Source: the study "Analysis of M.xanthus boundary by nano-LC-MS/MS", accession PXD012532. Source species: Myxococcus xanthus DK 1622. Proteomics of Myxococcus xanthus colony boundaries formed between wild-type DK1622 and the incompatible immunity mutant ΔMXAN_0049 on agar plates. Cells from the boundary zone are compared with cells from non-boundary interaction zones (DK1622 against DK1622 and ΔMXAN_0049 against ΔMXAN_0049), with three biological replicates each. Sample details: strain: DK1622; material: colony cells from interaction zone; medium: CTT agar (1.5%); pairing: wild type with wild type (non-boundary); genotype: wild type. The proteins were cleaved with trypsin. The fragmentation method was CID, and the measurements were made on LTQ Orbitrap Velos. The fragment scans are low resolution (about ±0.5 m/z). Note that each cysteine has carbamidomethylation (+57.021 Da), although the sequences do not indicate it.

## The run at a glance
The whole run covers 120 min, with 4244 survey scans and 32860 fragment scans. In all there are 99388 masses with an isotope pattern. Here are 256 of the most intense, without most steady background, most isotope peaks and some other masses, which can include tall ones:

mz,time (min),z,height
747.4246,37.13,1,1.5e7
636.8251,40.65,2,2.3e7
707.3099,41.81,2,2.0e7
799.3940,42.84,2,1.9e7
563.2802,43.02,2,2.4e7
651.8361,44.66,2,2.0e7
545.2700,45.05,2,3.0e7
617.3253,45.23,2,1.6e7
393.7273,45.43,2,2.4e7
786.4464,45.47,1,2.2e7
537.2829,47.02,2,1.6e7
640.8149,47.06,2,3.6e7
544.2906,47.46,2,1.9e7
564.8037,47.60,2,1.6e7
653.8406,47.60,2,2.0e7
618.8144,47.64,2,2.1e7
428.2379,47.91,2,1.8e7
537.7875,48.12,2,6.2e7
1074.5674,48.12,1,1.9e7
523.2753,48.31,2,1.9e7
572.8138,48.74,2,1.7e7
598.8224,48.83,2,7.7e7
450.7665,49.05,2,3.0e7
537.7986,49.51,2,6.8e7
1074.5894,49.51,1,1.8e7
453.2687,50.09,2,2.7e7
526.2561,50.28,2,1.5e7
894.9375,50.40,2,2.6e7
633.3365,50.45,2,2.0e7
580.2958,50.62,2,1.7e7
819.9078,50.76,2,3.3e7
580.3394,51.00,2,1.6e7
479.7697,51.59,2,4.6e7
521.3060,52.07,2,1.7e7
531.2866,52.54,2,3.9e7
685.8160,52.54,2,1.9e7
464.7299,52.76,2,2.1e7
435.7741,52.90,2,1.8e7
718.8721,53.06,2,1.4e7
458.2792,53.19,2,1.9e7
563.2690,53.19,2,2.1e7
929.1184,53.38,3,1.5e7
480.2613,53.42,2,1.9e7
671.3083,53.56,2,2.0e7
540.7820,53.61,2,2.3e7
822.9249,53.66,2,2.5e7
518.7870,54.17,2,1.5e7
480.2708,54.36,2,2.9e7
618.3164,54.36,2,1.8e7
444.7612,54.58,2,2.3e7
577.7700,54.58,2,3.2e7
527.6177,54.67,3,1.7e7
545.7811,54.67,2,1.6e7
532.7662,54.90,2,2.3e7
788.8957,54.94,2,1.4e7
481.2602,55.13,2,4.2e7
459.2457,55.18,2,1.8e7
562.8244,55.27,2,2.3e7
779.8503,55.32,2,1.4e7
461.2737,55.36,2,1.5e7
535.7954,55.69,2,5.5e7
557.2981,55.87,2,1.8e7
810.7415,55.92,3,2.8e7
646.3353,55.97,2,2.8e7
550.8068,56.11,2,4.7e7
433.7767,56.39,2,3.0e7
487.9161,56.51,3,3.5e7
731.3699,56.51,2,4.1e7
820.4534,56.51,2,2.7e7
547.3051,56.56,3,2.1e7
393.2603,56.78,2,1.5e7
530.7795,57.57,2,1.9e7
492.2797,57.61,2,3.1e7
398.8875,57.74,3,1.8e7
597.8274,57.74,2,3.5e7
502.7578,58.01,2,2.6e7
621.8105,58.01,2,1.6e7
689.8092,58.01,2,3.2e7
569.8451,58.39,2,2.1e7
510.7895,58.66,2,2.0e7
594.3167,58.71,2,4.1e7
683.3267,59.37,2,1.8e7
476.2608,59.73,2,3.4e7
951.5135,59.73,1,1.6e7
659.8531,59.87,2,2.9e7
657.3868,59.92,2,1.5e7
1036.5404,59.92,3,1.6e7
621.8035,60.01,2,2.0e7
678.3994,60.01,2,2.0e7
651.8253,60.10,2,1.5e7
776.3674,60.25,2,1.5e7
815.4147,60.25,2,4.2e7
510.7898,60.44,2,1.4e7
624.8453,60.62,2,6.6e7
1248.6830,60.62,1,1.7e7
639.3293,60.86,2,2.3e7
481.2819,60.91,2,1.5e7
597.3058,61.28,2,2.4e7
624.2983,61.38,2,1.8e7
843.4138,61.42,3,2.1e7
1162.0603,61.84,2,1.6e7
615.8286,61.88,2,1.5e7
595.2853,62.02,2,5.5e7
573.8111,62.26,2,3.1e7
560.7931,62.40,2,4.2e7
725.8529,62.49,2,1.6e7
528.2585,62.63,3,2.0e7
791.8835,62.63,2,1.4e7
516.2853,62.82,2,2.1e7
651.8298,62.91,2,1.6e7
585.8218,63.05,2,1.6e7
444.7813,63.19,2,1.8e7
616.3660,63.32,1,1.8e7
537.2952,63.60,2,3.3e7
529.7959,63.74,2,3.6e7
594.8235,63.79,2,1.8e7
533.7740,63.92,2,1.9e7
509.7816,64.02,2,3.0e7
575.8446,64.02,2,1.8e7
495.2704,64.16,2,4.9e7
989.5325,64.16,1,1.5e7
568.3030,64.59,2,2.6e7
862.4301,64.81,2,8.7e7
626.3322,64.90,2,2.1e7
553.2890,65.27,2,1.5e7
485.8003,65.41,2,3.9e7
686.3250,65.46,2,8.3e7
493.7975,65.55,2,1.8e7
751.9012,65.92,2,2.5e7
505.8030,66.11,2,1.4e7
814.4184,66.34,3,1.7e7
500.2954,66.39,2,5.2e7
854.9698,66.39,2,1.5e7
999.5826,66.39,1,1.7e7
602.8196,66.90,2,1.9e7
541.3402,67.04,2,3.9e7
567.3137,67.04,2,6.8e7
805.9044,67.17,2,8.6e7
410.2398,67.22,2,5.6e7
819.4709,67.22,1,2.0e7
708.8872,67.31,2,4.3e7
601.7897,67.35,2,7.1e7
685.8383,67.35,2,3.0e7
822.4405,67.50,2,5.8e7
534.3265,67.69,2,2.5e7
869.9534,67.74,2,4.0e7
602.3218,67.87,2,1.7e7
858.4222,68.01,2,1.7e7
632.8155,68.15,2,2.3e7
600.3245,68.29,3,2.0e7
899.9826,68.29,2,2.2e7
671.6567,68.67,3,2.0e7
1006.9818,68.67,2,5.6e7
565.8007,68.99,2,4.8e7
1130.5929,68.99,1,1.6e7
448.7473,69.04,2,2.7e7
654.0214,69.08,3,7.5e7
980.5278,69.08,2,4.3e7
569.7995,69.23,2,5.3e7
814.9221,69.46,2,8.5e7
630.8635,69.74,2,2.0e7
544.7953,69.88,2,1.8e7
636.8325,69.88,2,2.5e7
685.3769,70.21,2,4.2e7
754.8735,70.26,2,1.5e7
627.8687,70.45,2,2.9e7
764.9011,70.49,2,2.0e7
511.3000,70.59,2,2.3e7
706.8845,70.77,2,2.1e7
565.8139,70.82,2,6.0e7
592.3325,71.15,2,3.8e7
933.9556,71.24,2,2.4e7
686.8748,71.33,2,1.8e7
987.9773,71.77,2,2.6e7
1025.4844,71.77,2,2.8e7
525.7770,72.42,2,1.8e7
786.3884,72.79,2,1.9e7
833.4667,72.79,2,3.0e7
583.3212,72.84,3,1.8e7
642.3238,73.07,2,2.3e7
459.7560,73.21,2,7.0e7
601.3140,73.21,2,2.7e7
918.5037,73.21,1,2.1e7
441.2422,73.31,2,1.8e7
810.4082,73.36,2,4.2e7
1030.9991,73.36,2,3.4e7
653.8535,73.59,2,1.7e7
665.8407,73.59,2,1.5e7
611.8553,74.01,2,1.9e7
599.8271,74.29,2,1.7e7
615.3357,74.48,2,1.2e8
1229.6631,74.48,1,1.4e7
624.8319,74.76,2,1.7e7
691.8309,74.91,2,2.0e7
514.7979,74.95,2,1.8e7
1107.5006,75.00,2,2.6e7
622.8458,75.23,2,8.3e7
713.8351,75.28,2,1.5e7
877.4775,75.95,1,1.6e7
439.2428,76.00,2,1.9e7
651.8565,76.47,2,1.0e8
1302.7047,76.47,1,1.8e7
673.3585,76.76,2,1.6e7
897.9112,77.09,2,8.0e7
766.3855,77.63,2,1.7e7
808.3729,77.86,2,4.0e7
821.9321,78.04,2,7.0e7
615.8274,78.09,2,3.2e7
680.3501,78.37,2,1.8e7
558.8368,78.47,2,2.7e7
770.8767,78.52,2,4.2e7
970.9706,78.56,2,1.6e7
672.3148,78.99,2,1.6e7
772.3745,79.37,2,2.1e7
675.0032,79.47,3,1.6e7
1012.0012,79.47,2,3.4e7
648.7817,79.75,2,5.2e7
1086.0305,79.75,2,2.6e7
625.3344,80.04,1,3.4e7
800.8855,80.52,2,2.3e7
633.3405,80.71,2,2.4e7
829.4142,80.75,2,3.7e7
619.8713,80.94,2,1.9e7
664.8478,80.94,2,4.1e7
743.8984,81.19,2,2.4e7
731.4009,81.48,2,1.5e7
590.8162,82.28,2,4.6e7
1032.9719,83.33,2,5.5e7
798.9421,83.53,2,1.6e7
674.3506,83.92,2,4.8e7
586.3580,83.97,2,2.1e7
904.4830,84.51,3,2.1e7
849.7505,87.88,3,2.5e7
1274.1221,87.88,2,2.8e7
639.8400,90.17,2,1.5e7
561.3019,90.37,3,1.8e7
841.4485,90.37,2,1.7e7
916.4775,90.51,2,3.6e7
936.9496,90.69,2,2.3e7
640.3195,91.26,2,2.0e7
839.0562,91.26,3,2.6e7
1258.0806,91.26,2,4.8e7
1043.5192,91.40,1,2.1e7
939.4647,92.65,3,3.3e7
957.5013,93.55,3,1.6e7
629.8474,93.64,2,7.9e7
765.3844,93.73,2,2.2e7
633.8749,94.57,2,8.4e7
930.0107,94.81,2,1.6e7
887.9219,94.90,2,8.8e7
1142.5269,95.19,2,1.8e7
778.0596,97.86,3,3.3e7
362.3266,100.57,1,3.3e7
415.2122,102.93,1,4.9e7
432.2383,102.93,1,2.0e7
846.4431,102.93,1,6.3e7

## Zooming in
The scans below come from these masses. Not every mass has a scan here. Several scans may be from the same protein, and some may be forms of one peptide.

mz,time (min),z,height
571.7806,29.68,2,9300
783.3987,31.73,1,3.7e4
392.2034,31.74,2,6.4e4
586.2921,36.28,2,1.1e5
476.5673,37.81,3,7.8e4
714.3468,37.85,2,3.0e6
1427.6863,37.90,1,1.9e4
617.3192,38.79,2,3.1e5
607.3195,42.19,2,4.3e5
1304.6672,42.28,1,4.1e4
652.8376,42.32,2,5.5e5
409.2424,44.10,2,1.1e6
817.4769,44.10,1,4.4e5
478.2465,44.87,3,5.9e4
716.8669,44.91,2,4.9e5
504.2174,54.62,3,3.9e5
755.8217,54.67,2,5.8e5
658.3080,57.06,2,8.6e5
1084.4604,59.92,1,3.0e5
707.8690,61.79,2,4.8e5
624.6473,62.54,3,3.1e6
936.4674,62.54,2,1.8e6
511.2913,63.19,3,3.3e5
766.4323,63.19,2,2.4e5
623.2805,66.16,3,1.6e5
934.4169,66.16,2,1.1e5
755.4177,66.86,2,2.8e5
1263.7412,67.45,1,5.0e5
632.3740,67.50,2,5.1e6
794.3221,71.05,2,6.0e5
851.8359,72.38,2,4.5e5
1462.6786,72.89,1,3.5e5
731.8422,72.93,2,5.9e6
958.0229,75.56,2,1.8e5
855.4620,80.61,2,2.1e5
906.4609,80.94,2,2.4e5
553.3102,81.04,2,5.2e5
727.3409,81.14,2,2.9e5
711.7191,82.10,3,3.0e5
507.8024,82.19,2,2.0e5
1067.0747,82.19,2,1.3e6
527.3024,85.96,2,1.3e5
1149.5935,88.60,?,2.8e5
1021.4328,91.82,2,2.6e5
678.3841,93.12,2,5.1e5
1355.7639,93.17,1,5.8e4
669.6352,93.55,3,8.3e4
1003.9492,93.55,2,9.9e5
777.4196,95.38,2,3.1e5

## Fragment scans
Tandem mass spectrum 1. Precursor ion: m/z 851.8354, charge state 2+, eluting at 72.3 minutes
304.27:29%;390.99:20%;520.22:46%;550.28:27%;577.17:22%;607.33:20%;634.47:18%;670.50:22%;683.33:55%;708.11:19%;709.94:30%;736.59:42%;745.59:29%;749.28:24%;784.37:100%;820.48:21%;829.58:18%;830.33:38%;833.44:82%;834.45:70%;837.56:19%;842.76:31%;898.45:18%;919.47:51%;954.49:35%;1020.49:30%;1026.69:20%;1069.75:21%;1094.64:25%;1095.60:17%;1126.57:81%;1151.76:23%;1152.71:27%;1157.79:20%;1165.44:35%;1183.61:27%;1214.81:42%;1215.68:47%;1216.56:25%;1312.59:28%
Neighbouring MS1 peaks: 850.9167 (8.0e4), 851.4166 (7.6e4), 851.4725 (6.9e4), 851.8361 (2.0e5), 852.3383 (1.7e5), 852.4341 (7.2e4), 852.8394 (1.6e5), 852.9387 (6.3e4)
Assignment: DDCWGDVATYTDER - 99%
Peaks accounted for:
* 304.27 = y2
* 520.22 = y4
* 577.17 = b4
* 683.33 = y5
* 749.28 = b6
* 784.37 = y6
* 830.33 = b7-H2O
* 842.76 = prec-H2O++
* 919.47 = b8
* 954.49 = y8
* 1020.49 = b9
* 1126.57 = y10
* 1165.44 = b10-H2O
* 1183.61 = b10
* 1312.59 = y11

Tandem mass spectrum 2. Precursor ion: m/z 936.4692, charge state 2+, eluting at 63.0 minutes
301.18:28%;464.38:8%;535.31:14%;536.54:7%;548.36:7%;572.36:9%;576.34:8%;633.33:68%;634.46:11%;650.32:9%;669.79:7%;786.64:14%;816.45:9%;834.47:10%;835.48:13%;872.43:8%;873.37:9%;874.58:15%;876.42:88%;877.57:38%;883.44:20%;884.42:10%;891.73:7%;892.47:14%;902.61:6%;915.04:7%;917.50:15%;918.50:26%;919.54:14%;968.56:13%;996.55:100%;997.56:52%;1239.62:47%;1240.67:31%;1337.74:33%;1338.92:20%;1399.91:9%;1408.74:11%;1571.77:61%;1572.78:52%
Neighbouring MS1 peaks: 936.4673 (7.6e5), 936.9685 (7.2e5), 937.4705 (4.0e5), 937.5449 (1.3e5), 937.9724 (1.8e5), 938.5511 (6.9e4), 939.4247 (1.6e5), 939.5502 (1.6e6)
Assignment: TYRPDHLIPEDAYPGK - 99%
Peaks accounted for:
* 301.18 = y3
* 464.38 = y4
* 535.31 = y5
* 633.33 = b5
* 634.46 = b5 M+1
* 650.32 = y6
* 786.64 = b13++
* 876.42 = y8
* 877.57 = y8 M+1
* 883.44 = b7
* 884.42 = b7 M+1
* 968.56 = a8
* 996.55 = b8
* 997.56 = b8 M+1
* 1239.62 = y11
* 1240.67 = y11 M+1
* 1337.74 = b11
* 1338.92 = b11 M+1
* 1408.74 = b12
* 1571.77 = b13
* 1572.78 = b13 M+1

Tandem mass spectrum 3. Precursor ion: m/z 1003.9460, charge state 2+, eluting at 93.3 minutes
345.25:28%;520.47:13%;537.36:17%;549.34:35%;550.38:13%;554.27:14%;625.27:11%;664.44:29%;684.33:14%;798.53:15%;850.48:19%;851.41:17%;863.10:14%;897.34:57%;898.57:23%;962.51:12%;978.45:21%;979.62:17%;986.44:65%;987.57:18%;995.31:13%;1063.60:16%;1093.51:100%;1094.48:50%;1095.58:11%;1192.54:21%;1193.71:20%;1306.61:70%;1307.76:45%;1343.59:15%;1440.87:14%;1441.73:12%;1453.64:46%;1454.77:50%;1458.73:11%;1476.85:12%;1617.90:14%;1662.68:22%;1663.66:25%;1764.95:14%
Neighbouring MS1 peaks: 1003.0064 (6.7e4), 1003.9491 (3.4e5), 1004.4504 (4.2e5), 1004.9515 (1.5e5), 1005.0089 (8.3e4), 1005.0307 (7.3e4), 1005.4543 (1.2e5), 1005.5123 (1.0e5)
Assignment: QDFYFNVDQWDGFPTK - 99%
Peaks accounted for:
* 345.25 = y3
* 537.36 = b4-NH3
* 549.34 = y5
* 550.38 = y5 M+1
* 554.27 = b4
* 664.44 = y6
* 684.33 = b5-NH3
* 850.48 = y7
* 897.34 = b7-NH3
* 978.45 = y8
* 1093.51 = y9
* 1094.48 = y9 M+1
* 1192.54 = y10
* 1306.61 = y11
* 1307.76 = y11 M+1
* 1343.59 = b10
* 1453.64 = y12
* 1454.77 = y12 M+1
* 1458.73 = b11
* 1662.68 = b13
* 1663.66 = b13 M+1

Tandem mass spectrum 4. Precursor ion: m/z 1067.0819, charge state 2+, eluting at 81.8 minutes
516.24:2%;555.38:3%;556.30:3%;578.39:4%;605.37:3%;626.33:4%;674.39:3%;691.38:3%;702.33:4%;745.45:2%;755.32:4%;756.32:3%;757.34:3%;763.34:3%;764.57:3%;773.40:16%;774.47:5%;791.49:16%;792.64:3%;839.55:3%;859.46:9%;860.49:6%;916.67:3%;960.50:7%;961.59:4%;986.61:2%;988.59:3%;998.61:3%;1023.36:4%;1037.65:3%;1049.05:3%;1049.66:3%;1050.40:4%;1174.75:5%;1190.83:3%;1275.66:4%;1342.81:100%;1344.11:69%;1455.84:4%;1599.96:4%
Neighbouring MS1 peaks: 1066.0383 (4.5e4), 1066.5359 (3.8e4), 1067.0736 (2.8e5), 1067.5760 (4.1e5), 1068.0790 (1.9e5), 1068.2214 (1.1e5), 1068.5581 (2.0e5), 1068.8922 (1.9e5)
Assignment: FASVESGIPALTTPAISSGSIK - 90%
Peaks accounted for:
* 516.24 = b5-H2O
* 578.39 = y6
* 674.39 = y7-NH3
* 691.38 = y7
* 745.45 = y8-NH3
* 773.40 = b8-H2O
* 774.47 = b8-H2O M+1
* 791.49 = b8
* 792.64 = b8 M+1
* 859.46 = y9
* 960.50 = y10
* 961.59 = y10 M+1
* 1174.75 = y12
* 1342.81 = y14
* 1455.84 = y15
* 1599.96 = y17

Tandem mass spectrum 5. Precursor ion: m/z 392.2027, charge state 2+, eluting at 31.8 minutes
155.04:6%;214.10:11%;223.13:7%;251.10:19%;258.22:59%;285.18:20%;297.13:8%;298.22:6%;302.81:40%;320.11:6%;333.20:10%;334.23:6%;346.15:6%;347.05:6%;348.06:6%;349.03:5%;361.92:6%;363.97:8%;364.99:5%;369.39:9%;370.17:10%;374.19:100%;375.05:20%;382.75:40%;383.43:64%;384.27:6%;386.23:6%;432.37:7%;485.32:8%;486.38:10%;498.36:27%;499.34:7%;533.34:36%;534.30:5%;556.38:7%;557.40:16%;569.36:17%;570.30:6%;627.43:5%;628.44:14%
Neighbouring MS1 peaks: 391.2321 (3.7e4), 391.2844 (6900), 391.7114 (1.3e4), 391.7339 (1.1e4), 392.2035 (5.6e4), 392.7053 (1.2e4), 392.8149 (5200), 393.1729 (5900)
Assignment: YSTVTGR - 90%
Peaks accounted for:
* 214.10 = y2-H2O
* 223.13 = a2
* 251.10 = b2
* 333.20 = y3
* 383.43 = prec-H2O++
* 432.37 = y4
* 533.34 = y5

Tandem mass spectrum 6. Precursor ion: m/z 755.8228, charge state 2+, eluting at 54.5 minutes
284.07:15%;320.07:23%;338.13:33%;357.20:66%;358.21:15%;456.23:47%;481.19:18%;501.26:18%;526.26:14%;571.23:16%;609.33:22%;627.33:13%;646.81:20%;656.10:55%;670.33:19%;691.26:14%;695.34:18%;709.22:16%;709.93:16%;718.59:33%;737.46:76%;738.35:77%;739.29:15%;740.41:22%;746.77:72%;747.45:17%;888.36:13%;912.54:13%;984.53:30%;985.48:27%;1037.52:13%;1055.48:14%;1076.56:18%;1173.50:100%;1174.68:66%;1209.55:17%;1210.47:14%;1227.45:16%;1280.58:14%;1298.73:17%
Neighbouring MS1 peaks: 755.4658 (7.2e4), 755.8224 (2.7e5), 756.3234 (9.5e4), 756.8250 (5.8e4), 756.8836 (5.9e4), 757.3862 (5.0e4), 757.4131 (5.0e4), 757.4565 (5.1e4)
Assignment: EAHPGMAFVDGDAHG - 99%
Peaks accounted for:
* 284.07 = y3
* 320.07 = b3-H2O
* 338.13 = b3
* 456.23 = y5
* 501.26 = y10-H2O++
* 571.23 = y6
* 646.81 = y13-H2O++
* 656.10 = y13++
* 670.33 = y7
* 691.26 = y14++
* 718.59 = b14++
* 746.77 = prec-H2O++
* 888.36 = y9
* 1037.52 = b10-H2O
* 1055.48 = b10
* 1076.56 = y11
* 1173.50 = y12
* 1174.68 = y12 M+1
* 1209.55 = b12-H2O
* 1210.47 = b12-H2O M+1
* 1227.45 = b12
* 1280.58 = b13-H2O
* 1298.73 = b13

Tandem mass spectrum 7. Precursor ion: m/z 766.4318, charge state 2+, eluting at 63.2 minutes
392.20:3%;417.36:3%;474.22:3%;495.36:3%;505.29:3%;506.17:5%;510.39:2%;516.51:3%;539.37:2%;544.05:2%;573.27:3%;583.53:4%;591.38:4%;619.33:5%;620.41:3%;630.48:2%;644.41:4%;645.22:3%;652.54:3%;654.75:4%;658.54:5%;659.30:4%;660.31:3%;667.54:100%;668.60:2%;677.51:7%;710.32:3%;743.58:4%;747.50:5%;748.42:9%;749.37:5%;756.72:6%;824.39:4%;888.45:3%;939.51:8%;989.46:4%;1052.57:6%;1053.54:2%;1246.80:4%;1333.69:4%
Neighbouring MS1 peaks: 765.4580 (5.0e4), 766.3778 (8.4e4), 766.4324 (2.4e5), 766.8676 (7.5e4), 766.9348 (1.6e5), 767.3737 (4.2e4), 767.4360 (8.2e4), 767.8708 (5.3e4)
Assignment: VVPALLDNHVEVAR - 99%
Peaks accounted for:
* 474.22 = y4
* 573.27 = y5
* 667.54 = y12++
* 710.32 = y6
* 824.39 = y7
* 939.51 = y8
* 1052.57 = y9
* 1053.54 = y9 M+1
* 1333.69 = y12

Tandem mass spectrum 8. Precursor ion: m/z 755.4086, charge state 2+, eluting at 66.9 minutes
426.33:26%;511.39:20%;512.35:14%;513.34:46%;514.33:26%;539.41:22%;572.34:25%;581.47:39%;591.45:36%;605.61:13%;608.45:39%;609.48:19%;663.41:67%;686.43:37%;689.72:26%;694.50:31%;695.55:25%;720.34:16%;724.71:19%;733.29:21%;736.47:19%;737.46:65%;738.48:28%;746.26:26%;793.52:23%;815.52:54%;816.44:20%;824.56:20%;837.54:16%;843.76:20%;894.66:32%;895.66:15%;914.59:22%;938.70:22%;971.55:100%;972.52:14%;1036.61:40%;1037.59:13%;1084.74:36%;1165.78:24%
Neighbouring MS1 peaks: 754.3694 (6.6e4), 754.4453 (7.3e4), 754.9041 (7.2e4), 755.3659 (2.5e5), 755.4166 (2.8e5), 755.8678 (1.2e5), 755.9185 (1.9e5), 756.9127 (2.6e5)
Assignment: IALQLGVENPAQEK - 90%
Peaks accounted for:
* 426.33 = b4
* 511.39 = a5
* 539.41 = b5
* 572.34 = y5
* 663.41 = y12++
* 686.43 = y6
* 695.55 = b7
* 815.52 = y7
* 816.44 = y7 M+1
* 824.56 = b8
* 914.59 = y8
* 938.70 = b9
* 971.55 = y9
* 972.52 = y9 M+1
* 1084.74 = y10

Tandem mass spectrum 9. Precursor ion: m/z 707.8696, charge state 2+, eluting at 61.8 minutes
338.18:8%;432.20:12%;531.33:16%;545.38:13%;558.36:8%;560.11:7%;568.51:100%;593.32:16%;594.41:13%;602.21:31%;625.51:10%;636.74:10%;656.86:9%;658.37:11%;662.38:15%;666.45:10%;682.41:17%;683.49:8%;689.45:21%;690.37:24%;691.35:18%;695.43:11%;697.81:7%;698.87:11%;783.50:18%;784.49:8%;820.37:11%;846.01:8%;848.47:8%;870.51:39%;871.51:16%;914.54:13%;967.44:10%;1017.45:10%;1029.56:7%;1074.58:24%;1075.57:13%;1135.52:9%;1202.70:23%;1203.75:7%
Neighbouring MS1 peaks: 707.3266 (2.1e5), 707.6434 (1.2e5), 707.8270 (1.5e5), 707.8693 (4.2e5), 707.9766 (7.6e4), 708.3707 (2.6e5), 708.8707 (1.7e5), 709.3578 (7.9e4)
Assignment: VIGAGFSTGSTVYR - 99%
Peaks accounted for:
* 338.18 = y2
* 545.38 = b6
* 602.21 = y12++
* 625.51 = y5
* 658.37 = y13++
* 682.41 = y6
* 683.49 = y6 M+1
* 698.87 = prec-H2O++
* 783.50 = y7
* 784.49 = y7 M+1
* 870.51 = y8
* 871.51 = y8 M+1
* 1017.45 = y9
* 1074.58 = y10
* 1075.57 = y10 M+1
* 1202.70 = y12
* 1203.75 = y12 M+1

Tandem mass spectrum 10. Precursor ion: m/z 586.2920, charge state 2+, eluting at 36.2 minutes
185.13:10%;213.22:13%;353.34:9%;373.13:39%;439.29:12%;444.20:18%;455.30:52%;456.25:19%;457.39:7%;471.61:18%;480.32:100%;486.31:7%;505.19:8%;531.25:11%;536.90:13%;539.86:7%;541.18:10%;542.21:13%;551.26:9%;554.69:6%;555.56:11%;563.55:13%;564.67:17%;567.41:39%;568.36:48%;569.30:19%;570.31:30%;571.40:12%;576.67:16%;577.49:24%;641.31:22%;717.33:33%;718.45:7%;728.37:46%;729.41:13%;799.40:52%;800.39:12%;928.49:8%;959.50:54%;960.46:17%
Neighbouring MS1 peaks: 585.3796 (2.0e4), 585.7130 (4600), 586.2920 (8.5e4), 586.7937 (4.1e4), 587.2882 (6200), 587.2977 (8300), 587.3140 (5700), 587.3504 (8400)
Assignment: VICASADPNPK - 99%
Peaks accounted for:
* 185.13 = a2
* 213.22 = b2
* 373.13 = b3
* 444.20 = b4
* 455.30 = y4
* 456.25 = y4 M+1
* 480.32 = y9++
* 531.25 = b5
* 536.90 = y10++
* 570.31 = y5
* 571.40 = y5 M+1
* 577.49 = prec-H2O++
* 641.31 = y6
* 717.33 = b7
* 718.45 = b7 M+1
* 728.37 = y7
* 729.41 = y7 M+1
* 799.40 = y8
* 800.39 = y8 M+1
* 928.49 = b9
* 959.50 = y9
* 960.46 = y9 M+1

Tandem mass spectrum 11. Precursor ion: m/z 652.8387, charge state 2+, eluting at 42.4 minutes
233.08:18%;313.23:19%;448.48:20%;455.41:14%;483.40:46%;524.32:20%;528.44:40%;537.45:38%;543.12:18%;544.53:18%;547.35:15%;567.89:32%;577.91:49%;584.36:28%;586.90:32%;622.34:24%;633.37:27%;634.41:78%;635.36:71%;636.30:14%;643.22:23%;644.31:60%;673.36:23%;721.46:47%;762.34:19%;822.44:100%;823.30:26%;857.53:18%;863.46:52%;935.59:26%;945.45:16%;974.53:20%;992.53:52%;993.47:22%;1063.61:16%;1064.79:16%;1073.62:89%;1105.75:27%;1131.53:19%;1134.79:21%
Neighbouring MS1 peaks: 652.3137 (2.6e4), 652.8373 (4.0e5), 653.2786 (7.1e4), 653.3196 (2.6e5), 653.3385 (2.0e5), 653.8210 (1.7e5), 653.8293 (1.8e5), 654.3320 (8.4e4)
Assignment: AVAAGLTSGEATEK - 99%
Peaks accounted for:
* 313.23 = b4
* 448.48 = y4
* 455.41 = a6
* 483.40 = b6
* 567.89 = y12++
* 584.36 = b7
* 634.41 = y6
* 644.31 = prec-H2O++
* 721.46 = y7
* 822.44 = y8
* 823.30 = y8 M+1
* 857.53 = b10
* 935.59 = y9
* 974.53 = y10-H2O
* 992.53 = y10
* 993.47 = y10 M+1
* 1063.61 = y11
* 1134.79 = y12

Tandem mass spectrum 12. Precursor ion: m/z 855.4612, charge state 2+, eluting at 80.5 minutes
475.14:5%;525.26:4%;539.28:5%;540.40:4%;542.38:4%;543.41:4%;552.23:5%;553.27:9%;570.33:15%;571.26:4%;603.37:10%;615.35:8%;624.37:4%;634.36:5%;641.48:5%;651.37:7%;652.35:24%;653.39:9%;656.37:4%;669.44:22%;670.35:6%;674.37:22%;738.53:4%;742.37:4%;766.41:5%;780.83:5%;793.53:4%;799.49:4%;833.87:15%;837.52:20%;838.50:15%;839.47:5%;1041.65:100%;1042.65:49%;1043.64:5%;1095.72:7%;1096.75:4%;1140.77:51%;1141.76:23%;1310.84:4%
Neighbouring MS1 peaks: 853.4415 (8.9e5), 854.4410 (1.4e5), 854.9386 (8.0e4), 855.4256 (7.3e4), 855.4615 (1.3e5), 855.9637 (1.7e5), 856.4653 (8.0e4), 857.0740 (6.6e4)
Assignment: NLGDGIVPADALVTAGAR - 90%
Peaks accounted for:
* 542.38 = a6
* 552.23 = b6-H2O
* 553.27 = b6-NH3
* 570.33 = b6
* 571.26 = b6 M+1
* 641.48 = a7
* 651.37 = b7-H2O
* 652.35 = b7-NH3
* 653.39 = b7-NH3 M+1
* 669.44 = b7
* 670.35 = b7 M+1
* 738.53 = a8
* 766.41 = b8
* 837.52 = b9
* 1041.65 = y11
* 1042.65 = y11 M+1
* 1140.77 = y12
* 1141.76 = y12 M+1
* 1310.84 = y14

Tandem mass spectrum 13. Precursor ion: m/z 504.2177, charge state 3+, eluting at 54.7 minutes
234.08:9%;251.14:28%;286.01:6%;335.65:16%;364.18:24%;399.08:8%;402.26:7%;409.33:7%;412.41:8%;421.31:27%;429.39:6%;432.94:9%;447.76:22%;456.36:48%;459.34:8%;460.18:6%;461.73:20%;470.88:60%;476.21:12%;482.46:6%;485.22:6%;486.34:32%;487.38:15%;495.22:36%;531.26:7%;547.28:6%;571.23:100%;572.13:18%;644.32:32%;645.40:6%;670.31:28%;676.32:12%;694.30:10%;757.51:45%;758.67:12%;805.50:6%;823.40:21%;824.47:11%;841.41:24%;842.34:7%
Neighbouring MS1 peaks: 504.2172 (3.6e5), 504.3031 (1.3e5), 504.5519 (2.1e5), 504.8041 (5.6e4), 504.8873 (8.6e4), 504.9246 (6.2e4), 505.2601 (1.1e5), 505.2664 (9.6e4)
The same neutral mass as scan 6, at another charge and at about the same time. The peaks in common include that scan's y5, y6 and y7.
Assignment: EAHPGMAFVDGDAHG - 90%
Peaks accounted for:
* 335.65 = y7++
* 399.08 = y4
* 409.33 = y8++
* 412.41 = b8-H2O++
* 421.31 = b8++
* 456.36 = y5
* 461.73 = b9-H2O++
* 470.88 = b9++
* 571.23 = y6
* 572.13 = y6 M+1
* 670.31 = y7
* 676.32 = b7-H2O
* 694.30 = b7
* 823.40 = b8-H2O
* 824.47 = b8-H2O M+1
* 841.41 = b8
* 842.34 = b8 M+1

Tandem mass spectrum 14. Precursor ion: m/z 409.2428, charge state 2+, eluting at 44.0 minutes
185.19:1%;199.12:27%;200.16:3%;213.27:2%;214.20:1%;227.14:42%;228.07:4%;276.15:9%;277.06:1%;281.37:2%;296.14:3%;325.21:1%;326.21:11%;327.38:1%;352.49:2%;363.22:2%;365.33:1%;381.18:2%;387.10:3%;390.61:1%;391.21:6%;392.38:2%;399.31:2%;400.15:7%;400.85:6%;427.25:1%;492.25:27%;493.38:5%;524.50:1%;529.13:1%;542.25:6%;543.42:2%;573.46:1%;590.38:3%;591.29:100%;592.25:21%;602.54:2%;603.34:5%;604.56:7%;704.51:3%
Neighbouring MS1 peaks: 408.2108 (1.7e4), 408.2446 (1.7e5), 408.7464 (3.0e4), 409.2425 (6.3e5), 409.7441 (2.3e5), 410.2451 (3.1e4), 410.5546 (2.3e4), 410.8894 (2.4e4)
Assignment: LLVTDTR - 99%
Peaks accounted for:
* 199.12 = a2
* 227.14 = b2
* 276.15 = y2
* 296.14 = y5++
* 326.21 = b3
* 391.21 = y3
* 399.31 = a4
* 427.25 = b4
* 492.25 = y4
* 493.38 = y4 M+1
* 542.25 = b5
* 543.42 = b5 M+1
* 591.29 = y5
* 592.25 = y5 M+1
* 704.51 = y6

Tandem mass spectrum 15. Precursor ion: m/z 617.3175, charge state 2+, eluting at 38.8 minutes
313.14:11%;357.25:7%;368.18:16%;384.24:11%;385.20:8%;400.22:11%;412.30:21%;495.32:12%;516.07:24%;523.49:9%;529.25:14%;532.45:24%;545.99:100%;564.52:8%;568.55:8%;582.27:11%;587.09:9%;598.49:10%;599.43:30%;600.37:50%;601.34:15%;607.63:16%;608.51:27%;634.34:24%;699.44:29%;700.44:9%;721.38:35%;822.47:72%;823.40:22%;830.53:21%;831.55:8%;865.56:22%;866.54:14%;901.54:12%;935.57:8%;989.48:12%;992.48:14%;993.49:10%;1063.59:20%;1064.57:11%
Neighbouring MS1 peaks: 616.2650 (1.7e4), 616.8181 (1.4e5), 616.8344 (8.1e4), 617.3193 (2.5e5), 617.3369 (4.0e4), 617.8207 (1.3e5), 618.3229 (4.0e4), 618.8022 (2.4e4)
Against scan 11, the neutral mass is about 71.04 Da lighter. Recurring here: scan 11's y6, y7, y8, y9, y10 and y11. Moved by the same mass, divided by the ion's charge: that scan's b6 to 412.30 (b5 here), y12++ to 532.45 (y11++ here).
Assignment: VAAGLTSGEATEK - 99%
Peaks accounted for:
* 384.24 = a5
* 412.30 = b5
* 495.32 = b6-H2O
* 532.45 = y11++
* 582.27 = b7-H2O
* 600.37 = b7
* 601.34 = b7 M+1
* 608.51 = prec-H2O++
* 634.34 = y6
* 721.38 = y7
* 822.47 = y8
* 823.40 = y8 M+1
* 935.57 = y9
* 992.48 = y10
* 993.49 = y10 M+1
* 1063.59 = y11
* 1064.57 = y11 M+1

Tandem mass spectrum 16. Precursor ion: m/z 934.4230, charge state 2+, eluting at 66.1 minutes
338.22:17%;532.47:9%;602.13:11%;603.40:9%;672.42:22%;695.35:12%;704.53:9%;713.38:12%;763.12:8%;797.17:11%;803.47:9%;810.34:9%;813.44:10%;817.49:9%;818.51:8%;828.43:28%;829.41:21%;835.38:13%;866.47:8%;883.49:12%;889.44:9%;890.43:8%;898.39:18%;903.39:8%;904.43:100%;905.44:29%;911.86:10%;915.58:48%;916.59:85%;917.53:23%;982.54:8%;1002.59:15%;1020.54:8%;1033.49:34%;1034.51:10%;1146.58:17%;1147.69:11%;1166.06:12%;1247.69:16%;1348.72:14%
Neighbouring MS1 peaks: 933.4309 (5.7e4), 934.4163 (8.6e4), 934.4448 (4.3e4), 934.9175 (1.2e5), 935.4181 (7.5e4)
Assignment: GADLYTTLEPCDHYGR - 99%
Peaks accounted for:
* 532.47 = y4
* 603.40 = b6-H2O
* 704.53 = b7-H2O
* 817.49 = b8-H2O
* 835.38 = b8
* 904.43 = y7
* 905.44 = y7 M+1
* 1033.49 = y8
* 1034.51 = y8 M+1
* 1146.58 = y9
* 1147.69 = y9 M+1
* 1247.69 = y10
* 1348.72 = y11

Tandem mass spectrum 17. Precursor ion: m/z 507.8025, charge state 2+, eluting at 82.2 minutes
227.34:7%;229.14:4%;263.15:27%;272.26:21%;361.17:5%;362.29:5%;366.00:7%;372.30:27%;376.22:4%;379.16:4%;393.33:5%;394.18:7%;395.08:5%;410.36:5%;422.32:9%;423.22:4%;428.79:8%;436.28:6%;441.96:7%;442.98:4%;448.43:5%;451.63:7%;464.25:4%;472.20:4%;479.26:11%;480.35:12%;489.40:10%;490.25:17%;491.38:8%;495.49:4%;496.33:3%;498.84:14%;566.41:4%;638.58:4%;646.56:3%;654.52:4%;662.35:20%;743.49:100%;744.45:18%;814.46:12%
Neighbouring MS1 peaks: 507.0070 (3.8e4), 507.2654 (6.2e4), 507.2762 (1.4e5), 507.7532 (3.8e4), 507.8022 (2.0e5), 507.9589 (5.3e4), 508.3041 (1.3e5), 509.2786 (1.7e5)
Assignment: TGLPWVTLK - 98%
Peaks accounted for:
* 272.26 = b3
* 361.17 = y3
* 372.30 = y6++
* 428.79 = y7++
* 498.84 = prec-H2O++
* 646.56 = y5
* 654.52 = b6
* 743.49 = y6
* 744.45 = y6 M+1

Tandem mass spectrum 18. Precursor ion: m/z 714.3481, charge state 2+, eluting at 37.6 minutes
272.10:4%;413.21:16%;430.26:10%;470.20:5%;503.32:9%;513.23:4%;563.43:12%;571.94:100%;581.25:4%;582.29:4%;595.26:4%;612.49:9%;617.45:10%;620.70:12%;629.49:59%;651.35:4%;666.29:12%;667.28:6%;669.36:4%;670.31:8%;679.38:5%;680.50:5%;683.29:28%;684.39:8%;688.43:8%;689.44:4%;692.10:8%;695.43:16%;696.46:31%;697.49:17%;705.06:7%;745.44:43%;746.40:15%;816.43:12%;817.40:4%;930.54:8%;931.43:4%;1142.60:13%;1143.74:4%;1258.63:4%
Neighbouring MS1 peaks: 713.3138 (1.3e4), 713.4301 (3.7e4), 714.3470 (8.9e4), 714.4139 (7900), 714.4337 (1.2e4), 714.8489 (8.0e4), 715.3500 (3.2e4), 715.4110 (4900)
Assignment: AVDPDNAGANTQVR - 99%
Peaks accounted for:
* 470.20 = a5
* 503.32 = y4
* 571.94 = y11++
* 595.26 = b6-NH3
* 612.49 = b6
* 617.45 = y5
* 629.49 = y12++
* 666.29 = b7-NH3
* 667.28 = b7-NH3 M+1
* 683.29 = b7
* 684.39 = b7 M+1
* 688.43 = y6
* 689.44 = y6 M+1
* 745.44 = y7
* 746.40 = y7 M+1
* 816.43 = y8
* 817.40 = y8 M+1
* 930.54 = y9
* 931.43 = y9 M+1
* 1142.60 = y11
* 1143.74 = y11 M+1

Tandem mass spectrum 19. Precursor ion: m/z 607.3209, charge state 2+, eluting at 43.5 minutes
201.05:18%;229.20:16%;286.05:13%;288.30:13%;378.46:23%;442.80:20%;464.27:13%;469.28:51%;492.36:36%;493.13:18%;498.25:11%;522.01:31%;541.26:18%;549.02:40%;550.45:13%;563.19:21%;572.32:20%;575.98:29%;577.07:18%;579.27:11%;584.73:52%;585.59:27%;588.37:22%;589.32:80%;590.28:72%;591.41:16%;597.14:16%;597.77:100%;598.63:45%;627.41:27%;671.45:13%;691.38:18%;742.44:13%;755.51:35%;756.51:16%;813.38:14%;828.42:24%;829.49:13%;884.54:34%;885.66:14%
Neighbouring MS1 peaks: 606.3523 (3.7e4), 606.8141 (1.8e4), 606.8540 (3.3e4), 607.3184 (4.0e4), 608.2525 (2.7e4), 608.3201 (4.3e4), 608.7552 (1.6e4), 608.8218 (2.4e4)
Assignment: unidentified

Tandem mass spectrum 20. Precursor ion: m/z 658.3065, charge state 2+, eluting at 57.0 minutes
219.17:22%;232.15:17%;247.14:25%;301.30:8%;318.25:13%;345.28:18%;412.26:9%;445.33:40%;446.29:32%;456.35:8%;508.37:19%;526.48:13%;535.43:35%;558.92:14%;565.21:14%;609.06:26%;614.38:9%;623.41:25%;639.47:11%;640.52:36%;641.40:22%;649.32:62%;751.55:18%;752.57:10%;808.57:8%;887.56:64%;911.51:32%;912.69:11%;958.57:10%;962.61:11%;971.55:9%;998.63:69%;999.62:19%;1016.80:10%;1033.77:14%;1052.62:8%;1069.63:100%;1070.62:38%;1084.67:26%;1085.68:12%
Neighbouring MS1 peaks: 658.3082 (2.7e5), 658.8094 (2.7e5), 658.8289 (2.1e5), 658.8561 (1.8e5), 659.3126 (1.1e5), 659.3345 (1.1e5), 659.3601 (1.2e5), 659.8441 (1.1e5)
Assignment: VFASCQDYIGR - 99%
Peaks accounted for:
* 219.17 = a2
* 232.15 = y2
* 247.14 = b2
* 318.25 = b3
* 345.28 = y3
* 456.35 = y7++
* 508.37 = y4
* 526.48 = y9-H2O++
* 535.43 = y9++
* 565.21 = b5
* 609.06 = y10++
* 623.41 = y5
* 649.32 = prec-H2O++
* 751.55 = y6
* 752.57 = y6 M+1
* 808.57 = b7
* 911.51 = y7
* 912.69 = y7 M+1
* 971.55 = b8
* 998.63 = y8
* 999.62 = y8 M+1
* 1052.62 = y9-NH3
* 1069.63 = y9
* 1070.62 = y9 M+1
* 1084.67 = b9
* 1085.68 = b9 M+1

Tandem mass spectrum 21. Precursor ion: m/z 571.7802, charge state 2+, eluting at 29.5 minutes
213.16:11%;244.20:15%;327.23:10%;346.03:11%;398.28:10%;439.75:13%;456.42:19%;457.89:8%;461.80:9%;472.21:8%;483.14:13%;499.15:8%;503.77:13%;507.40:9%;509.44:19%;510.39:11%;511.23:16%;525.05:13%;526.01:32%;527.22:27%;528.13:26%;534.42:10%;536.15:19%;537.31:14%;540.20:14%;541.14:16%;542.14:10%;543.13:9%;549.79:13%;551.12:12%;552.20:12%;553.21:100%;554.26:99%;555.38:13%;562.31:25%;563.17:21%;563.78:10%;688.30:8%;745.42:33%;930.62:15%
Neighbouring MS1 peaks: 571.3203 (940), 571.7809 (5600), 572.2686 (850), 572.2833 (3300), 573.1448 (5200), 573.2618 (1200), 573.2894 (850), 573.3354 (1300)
Compared with scan 18, this peptide measures about 285.14 Da lighter. Recurring here: that scan's y6, y7 and y9. Moved by the same mass: scan 18's b6 to 327.23 (b3 here), b7 to 398.28 (b4 here).
Assignment: PDNAGANTQVR - 99%
Peaks accounted for:
* 213.16 = b2
* 327.23 = b3
* 398.28 = b4
* 526.01 = b6
* 688.30 = y6
* 745.42 = y7
* 930.62 = y9

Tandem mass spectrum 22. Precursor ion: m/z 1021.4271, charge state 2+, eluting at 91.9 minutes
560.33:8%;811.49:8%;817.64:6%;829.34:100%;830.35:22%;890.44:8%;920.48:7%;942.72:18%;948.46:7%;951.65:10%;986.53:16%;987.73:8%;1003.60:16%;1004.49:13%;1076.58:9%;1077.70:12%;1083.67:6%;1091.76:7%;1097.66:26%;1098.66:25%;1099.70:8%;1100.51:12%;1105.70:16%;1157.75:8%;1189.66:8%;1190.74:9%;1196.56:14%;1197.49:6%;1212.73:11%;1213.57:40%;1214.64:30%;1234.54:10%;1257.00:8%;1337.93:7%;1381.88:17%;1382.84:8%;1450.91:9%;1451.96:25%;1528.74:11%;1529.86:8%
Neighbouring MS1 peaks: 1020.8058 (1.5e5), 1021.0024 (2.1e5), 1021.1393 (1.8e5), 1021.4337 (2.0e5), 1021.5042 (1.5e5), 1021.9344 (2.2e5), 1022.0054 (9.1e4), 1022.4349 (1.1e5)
Assignment: NAEQAFFEYIPMDHGASD - 90%
Peaks accounted for:
* 829.34 = y8
* 830.35 = y8 M+1
* 920.48 = b8-NH3
* 1083.67 = b9-NH3
* 1100.51 = b9
* 1196.56 = b10-NH3
* 1197.49 = b10-NH3 M+1
* 1213.57 = b10
* 1214.64 = b10 M+1
* 1234.54 = y11
* 1528.74 = y13
* 1529.86 = y13 M+1

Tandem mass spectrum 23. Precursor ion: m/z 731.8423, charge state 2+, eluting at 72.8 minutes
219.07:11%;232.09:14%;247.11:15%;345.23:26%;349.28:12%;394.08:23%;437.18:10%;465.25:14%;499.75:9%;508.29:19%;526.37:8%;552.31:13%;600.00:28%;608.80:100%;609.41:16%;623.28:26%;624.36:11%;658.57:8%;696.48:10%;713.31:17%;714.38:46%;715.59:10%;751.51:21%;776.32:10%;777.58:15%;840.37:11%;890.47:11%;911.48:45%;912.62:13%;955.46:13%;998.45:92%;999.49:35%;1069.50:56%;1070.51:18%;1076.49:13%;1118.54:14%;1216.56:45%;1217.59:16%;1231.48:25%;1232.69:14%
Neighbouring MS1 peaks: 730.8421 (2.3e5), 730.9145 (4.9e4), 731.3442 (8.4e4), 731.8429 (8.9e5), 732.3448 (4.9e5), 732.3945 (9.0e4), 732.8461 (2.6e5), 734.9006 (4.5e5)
Against scan 20, the neutral mass is about 147.07 Da heavier. Shared peaks include that scan's y3, y4, y5, y6, y7, y8, y9 and y10++. Moved by the same mass: that scan's b2 to 394.08 (b3 here), b3 to 465.25 (b4 here), b7 to 955.46 (b8 here), b8 to 1118.54 (b9 here), b9 to 1231.48 (b10 here).
Assignment: FVFASCQDYIGR - 99%
Peaks accounted for:
* 219.07 = a2
* 232.09 = y2
* 247.11 = b2
* 345.23 = y3
* 394.08 = b3
* 437.18 = a4
* 465.25 = b4
* 499.75 = y8++
* 508.29 = y4
* 526.37 = y9-H2O++
* 552.31 = b5
* 608.80 = y10++
* 623.28 = y5
* 624.36 = y5 M+1
* 658.57 = y11++
* 751.51 = y6
* 840.37 = b7
* 911.48 = y7
* 912.62 = y7 M+1
* 955.46 = b8
* 998.45 = y8
* 999.49 = y8 M+1
* 1069.50 = y9
* 1070.51 = y9 M+1
* 1118.54 = b9
* 1216.56 = y10
* 1217.59 = y10 M+1
* 1231.48 = b10

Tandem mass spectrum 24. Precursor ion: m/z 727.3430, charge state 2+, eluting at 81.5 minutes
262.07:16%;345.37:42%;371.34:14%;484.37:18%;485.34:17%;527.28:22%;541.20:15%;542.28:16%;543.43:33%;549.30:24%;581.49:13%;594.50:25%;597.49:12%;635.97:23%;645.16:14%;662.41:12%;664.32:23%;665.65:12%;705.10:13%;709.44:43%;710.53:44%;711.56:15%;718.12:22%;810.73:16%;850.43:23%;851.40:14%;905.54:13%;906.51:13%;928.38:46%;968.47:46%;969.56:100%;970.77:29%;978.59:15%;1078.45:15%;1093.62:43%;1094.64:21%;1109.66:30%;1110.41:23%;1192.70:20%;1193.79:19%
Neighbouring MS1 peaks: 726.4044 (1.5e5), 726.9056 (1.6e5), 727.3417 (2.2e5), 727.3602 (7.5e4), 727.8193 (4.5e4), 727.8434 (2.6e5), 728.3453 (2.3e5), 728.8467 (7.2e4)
Relative to scan 3, the neutral mass is about 553.21 Da lighter. Recurring here: that scan's y3, y5, y6, y7, y8, y9 and y10. Shifted by that mass: that scan's b11 to 905.54 (b7 here), b13 to 1109.66 (b9 here).
Assignment: FNVDQWDGFPTK - 99%
Peaks accounted for:
* 262.07 = b2
* 345.37 = y3
* 549.30 = y5
* 664.32 = y6
* 850.43 = y7
* 851.40 = y7 M+1
* 905.54 = b7
* 978.59 = y8
* 1093.62 = y9
* 1094.64 = y9 M+1
* 1109.66 = b9
* 1192.70 = y10
* 1193.79 = y10 M+1

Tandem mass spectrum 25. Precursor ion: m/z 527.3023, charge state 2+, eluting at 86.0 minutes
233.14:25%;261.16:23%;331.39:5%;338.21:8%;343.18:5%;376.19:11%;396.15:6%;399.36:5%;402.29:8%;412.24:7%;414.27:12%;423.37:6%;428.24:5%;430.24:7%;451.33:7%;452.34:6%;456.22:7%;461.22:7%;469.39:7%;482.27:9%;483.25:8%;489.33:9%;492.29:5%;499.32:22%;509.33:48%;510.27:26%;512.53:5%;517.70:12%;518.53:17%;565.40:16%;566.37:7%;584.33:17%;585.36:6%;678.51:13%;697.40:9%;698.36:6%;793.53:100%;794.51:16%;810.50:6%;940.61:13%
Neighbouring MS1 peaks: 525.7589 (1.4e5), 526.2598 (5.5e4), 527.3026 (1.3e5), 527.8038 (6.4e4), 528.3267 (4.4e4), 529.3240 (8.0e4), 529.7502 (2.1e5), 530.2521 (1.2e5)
Assignment: IFDLYAAIK - 99%
Peaks accounted for:
* 233.14 = a2
* 261.16 = b2
* 331.39 = y3
* 376.19 = b3
* 402.29 = y4
* 489.33 = b4
* 518.53 = prec-H2O++
* 565.40 = y5
* 566.37 = y5 M+1
* 678.51 = y6
* 793.53 = y7
* 794.51 = b7
* 940.61 = y8

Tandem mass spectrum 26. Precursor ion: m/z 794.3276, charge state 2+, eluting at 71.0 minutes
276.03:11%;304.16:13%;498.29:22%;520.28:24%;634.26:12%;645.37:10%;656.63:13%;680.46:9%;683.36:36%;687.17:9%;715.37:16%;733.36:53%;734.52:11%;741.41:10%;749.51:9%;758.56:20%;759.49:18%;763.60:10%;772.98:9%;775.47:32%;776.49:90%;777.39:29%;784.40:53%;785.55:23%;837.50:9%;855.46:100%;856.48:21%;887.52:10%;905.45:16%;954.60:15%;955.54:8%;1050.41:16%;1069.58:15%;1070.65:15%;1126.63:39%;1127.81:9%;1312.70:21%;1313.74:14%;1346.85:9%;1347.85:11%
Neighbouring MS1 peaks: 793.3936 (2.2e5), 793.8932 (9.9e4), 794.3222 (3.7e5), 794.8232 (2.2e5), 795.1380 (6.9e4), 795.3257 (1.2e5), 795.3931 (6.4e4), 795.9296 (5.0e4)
Against scan 1, the neutral mass is about 115.02 Da lighter. Shared peaks include that scan's y2, y4, y5, y6, y8, y10 and y11. Shifted by that mass: that scan's b6 to 634.26 (b5 here), b9 to 905.45 (b8 here).
Assignment: DCWGDVATYTDER - 99%
Peaks accounted for:
* 276.03 = b2
* 304.16 = y2
* 520.28 = y4
* 634.26 = b5
* 683.36 = y5
* 715.37 = b6-H2O
* 733.36 = b6
* 734.52 = b6 M+1
* 784.40 = y6
* 837.50 = y7-H2O
* 855.46 = y7
* 856.48 = y7 M+1
* 905.45 = b8
* 954.60 = y8
* 955.54 = y8 M+1
* 1050.41 = b9-H2O
* 1069.58 = y9
* 1126.63 = y10
* 1127.81 = y10 M+1
* 1312.70 = y11
* 1313.74 = y11 M+1

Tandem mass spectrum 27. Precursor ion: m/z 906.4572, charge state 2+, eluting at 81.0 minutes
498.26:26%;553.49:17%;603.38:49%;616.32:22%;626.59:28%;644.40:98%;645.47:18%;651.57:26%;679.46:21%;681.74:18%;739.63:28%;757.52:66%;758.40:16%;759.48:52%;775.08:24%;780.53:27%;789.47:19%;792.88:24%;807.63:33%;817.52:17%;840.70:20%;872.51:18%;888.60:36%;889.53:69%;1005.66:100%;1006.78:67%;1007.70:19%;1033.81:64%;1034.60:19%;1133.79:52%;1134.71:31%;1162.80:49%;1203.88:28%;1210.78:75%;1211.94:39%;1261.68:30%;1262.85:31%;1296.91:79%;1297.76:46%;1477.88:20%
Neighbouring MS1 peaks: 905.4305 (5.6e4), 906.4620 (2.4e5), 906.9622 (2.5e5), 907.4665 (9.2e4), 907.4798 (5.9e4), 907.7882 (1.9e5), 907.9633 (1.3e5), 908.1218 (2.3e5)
Assignment: SDITVYQPELLYTGGR - 90%
Peaks accounted for:
* 498.26 = b5-H2O
* 553.49 = y5
* 651.57 = a6
* 679.46 = b6
* 789.47 = b7-H2O
* 807.63 = b7
* 1005.66 = y9
* 1006.78 = y9 M+1
* 1033.81 = b9
* 1133.79 = y10
* 1134.71 = y10 M+1
* 1296.91 = y11
* 1297.76 = y11 M+1

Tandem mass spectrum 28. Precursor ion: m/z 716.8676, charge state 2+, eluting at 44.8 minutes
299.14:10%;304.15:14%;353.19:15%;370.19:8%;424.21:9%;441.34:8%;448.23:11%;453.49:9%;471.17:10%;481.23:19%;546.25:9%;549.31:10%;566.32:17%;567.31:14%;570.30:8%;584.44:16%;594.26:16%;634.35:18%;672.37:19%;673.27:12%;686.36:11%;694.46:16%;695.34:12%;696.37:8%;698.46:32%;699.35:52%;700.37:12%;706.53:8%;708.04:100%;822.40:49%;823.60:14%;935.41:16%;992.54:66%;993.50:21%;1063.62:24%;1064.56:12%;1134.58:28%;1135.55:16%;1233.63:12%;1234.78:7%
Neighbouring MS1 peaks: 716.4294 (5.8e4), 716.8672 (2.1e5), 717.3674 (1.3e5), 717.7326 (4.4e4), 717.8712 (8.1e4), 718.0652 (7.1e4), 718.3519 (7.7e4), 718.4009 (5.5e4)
Relative to scan 11, this peptide measures about 128.06 Da heavier. Recurring here: that scan's y4, y6, y8, y9, y10, y11 and y12. Shifted by that mass: scan 11's b4 to 441.34 (b5 here).
Assignment: QAVAAGLTSGEATEK - 99%
Peaks accounted for:
* 299.14 = b3
* 353.19 = b4-NH3
* 370.19 = b4
* 424.21 = b5-NH3
* 441.34 = b5
* 448.23 = y4
* 481.23 = b6-NH3
* 594.26 = b7-NH3
* 634.35 = y6
* 694.46 = b8-H2O
* 708.04 = prec-H2O++
* 822.40 = y8
* 935.41 = y9
* 992.54 = y10
* 993.50 = y10 M+1
* 1063.62 = y11
* 1064.56 = y11 M+1
* 1134.58 = y12
* 1135.55 = y12 M+1
* 1233.63 = y13
* 1234.78 = y13 M+1

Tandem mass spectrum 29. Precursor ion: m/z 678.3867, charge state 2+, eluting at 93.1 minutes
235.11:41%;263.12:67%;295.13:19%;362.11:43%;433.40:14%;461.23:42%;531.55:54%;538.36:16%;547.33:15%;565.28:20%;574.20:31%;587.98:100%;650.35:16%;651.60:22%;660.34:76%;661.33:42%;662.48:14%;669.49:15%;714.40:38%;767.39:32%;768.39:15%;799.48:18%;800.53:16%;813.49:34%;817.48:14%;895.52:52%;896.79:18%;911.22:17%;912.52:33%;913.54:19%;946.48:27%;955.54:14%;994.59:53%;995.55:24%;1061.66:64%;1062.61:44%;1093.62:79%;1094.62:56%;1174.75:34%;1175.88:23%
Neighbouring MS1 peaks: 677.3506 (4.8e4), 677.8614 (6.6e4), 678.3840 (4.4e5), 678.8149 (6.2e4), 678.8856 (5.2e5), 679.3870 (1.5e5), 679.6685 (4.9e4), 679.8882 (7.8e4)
Assignment: YVVVKPIFDLY - 99%
Peaks accounted for:
* 235.11 = a2
* 263.12 = b2
* 295.13 = y2
* 362.11 = b3
* 433.40 = a4
* 461.23 = b4
* 538.36 = y9-H2O++
* 547.33 = y9++
* 587.98 = b10++ or y10-H2O++
* 669.49 = prec-H2O++
* 767.39 = y6
* 768.39 = y6 M+1
* 799.48 = b7
* 895.52 = y7
* 946.48 = b8
* 994.59 = y8
* 995.55 = y8 M+1
* 1061.66 = b9
* 1062.61 = b9 M+1
* 1093.62 = y9
* 1094.62 = y9 M+1
* 1174.75 = b10
* 1175.88 = b10 M+1

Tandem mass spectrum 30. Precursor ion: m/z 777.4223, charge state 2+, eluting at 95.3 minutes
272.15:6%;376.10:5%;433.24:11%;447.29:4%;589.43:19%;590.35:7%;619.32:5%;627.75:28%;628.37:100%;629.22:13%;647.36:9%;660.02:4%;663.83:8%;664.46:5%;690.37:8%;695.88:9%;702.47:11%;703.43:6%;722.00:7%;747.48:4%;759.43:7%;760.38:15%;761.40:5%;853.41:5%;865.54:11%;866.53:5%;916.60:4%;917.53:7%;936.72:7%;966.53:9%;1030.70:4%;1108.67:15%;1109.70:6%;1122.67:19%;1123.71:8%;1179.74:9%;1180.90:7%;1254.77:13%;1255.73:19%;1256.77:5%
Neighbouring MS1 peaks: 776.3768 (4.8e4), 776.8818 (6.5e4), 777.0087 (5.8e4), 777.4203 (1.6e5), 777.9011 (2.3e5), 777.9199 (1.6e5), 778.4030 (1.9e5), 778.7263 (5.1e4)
Assignment: not identified

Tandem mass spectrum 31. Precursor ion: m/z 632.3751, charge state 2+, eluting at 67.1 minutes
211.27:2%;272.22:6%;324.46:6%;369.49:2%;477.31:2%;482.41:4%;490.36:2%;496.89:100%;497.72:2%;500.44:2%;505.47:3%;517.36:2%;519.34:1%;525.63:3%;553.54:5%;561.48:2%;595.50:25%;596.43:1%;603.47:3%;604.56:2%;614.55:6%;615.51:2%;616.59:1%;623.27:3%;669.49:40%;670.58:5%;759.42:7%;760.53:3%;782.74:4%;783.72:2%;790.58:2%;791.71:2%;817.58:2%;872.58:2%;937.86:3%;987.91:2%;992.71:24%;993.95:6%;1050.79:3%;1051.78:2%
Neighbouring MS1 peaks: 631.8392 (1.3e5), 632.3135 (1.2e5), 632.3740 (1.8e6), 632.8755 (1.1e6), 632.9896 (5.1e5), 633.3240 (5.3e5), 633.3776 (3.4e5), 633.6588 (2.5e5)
Assignment: SAIPLIPATGAPR - 99%
Peaks accounted for:
* 482.41 = b5
* 496.89 = y10++
* 553.54 = y11++
* 595.50 = b6
* 596.43 = b6 M+1
* 669.49 = y7
* 670.58 = y7 M+1
* 992.71 = y10 or b11

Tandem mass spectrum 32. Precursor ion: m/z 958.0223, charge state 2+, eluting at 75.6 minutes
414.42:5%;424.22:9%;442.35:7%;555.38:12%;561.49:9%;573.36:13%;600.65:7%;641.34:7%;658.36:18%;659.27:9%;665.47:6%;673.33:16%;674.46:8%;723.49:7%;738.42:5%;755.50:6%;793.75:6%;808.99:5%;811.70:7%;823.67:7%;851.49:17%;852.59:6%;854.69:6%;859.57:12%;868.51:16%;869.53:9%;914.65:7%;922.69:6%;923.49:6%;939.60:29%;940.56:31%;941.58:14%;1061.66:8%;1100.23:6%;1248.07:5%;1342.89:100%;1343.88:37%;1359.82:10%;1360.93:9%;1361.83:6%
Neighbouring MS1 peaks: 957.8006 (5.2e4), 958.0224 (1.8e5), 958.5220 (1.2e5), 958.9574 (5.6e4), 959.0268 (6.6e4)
Against scan 4, this peptide measures about 218.12 Da lighter. Shared peaks include scan 4's y9 and y14. Moved by the same mass: scan 4's b8 to 573.36 (b6 here).
Assignment: SVESGIPALTTPAISSGSIK - 55%; something else - 45%
Peaks accounted for:
* 442.35 = b5-H2O
* 555.38 = b6-H2O
* 561.49 = y6-NH3
* 573.36 = b6
* 673.33 = y7-H2O
* 723.49 = b8-H2O
* 854.69 = b9
* 859.57 = y9
* 914.65 = y19++
* 1061.66 = y11
* 1342.89 = y14
* 1343.88 = y14 M+1

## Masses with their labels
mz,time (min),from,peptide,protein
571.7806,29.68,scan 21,PDNAGANTQVR,Alkaline phosphatase (Q1DCH7)
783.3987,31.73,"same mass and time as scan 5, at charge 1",YSTVTGR,Alkaline phosphatase (Q1DCH7)
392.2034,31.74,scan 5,YSTVTGR,Alkaline phosphatase (Q1DCH7)
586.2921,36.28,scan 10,VICASADPNPK,ribD
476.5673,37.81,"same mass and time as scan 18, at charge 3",AVDPDNAGANTQVR,Alkaline phosphatase (Q1DCH7)
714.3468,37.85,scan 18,AVDPDNAGANTQVR,Alkaline phosphatase (Q1DCH7)
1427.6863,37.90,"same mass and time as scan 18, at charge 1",AVDPDNAGANTQVR,Alkaline phosphatase (Q1DCH7)
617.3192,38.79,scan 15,VAAGLTSGEATEK,Alkaline phosphatase (Q1DCH7)
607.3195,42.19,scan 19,unlabelled,-
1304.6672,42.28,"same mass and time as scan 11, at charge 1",AVAAGLTSGEATEK,Alkaline phosphatase (Q1DCH7)
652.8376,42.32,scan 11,AVAAGLTSGEATEK,Alkaline phosphatase (Q1DCH7)
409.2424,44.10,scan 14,LLVTDTR,Alkaline phosphatase (Q1DCH7)
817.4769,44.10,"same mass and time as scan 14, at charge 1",LLVTDTR,Alkaline phosphatase (Q1DCH7)
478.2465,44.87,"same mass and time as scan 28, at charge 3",QAVAAGLTSGEATEK,Alkaline phosphatase (Q1DCH7)
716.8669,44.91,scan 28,QAVAAGLTSGEATEK,Alkaline phosphatase (Q1DCH7)
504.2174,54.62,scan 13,EAHPGMAFVDGDAHG,Alkaline phosphatase (Q1DCH7)
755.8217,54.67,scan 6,EAHPGMAFVDGDAHG,Alkaline phosphatase (Q1DCH7)
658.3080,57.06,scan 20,VFASCQDYIGR,Alkaline phosphatase (Q1DCH7)
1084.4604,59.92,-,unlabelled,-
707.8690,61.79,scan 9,VIGAGFSTGSTVYR,Alkaline phosphatase (Q1DCH7)
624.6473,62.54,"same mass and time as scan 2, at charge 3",TYRPDHLIPEDAYPGK,Alkaline phosphatase (Q1DCH7)
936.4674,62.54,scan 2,TYRPDHLIPEDAYPGK,Alkaline phosphatase (Q1DCH7)
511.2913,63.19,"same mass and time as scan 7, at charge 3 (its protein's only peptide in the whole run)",VVPALLDNHVEVAR,Ferritin (Q1D1B0) (rests on one peptide)
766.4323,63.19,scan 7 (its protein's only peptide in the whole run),VVPALLDNHVEVAR,Ferritin (Q1D1B0) (rests on one peptide)
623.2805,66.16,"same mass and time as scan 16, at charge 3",GADLYTTLEPCDHYGR,ribD
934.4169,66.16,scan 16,GADLYTTLEPCDHYGR,ribD
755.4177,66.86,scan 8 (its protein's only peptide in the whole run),IALQLGVENPAQEK,General secretion pathway protein A (Q1D0C1) (rests on one peptide)
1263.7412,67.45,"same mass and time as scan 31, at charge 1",SAIPLIPATGAPR,Alkaline phosphatase (Q1DCH7)
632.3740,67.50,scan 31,SAIPLIPATGAPR,Alkaline phosphatase (Q1DCH7)
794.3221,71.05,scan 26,DCWGDVATYTDER,Alkaline phosphatase (Q1DCH7)
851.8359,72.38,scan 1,DDCWGDVATYTDER,Alkaline phosphatase (Q1DCH7)
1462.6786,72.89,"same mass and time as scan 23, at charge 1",FVFASCQDYIGR,Alkaline phosphatase (Q1DCH7)
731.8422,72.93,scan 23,FVFASCQDYIGR,Alkaline phosphatase (Q1DCH7)
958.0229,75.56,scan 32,SVESGIPALTTPAISSGSIK (uncertain),"Alkaline phosphatase (Q1DCH7), if the peptide is right"
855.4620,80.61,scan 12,NLGDGIVPADALVTAGAR,hutF
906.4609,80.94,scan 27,SDITVYQPELLYTGGR,hutF
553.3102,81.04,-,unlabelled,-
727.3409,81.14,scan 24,FNVDQWDGFPTK,Alkaline phosphatase (Q1DCH7)
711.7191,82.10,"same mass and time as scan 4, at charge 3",FASVESGIPALTTPAISSGSIK,Alkaline phosphatase (Q1DCH7)
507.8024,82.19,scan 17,TGLPWVTLK,ribD
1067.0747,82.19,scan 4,FASVESGIPALTTPAISSGSIK,Alkaline phosphatase (Q1DCH7)
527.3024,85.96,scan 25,IFDLYAAIK,Alkaline phosphatase (Q1DCH7)
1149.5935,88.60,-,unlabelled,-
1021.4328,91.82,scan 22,NAEQAFFEYIPMDHGASD,Alkaline phosphatase (Q1DCH7)
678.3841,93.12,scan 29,YVVVKPIFDLY,Alkaline phosphatase (Q1DCH7)
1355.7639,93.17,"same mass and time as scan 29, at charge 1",YVVVKPIFDLY,Alkaline phosphatase (Q1DCH7)
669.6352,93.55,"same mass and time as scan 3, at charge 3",QDFYFNVDQWDGFPTK,Alkaline phosphatase (Q1DCH7)
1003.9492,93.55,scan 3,QDFYFNVDQWDGFPTK,Alkaline phosphatase (Q1DCH7)
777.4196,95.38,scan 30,unlabelled,-

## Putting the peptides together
- Scans 1, 2, 3, 4, 5, 6, 9, 11, 13, 14, 15, 18, 20, 21, 22, 23, 24, 25, 26, 28, 29 and 31: 21 peptides of Alkaline phosphatase (MXAN_1389, Q1DCH7). These scans cover residues 84-97, 151-157, 172-183, 285-298, 309-326, 354-376, 428-442, 473-485, 505-519, 578-593, 620-641, 648-661 and 673-687 of its 741 residues. Scan 32 may belong here too.
- Scans 10, 16 and 17: 3 peptides of Riboflavin biosynthesis protein RibD (ribD, Q1D347). These scans cover residues 90-105, 121-131 and 169-177 of its 387 residues.
- Scans 12 and 27: 2 peptides of Formiminoglutamate deiminase (hutF, Q1DDK2). These scans cover residues 2-17 and 304-321 of its 462 residues.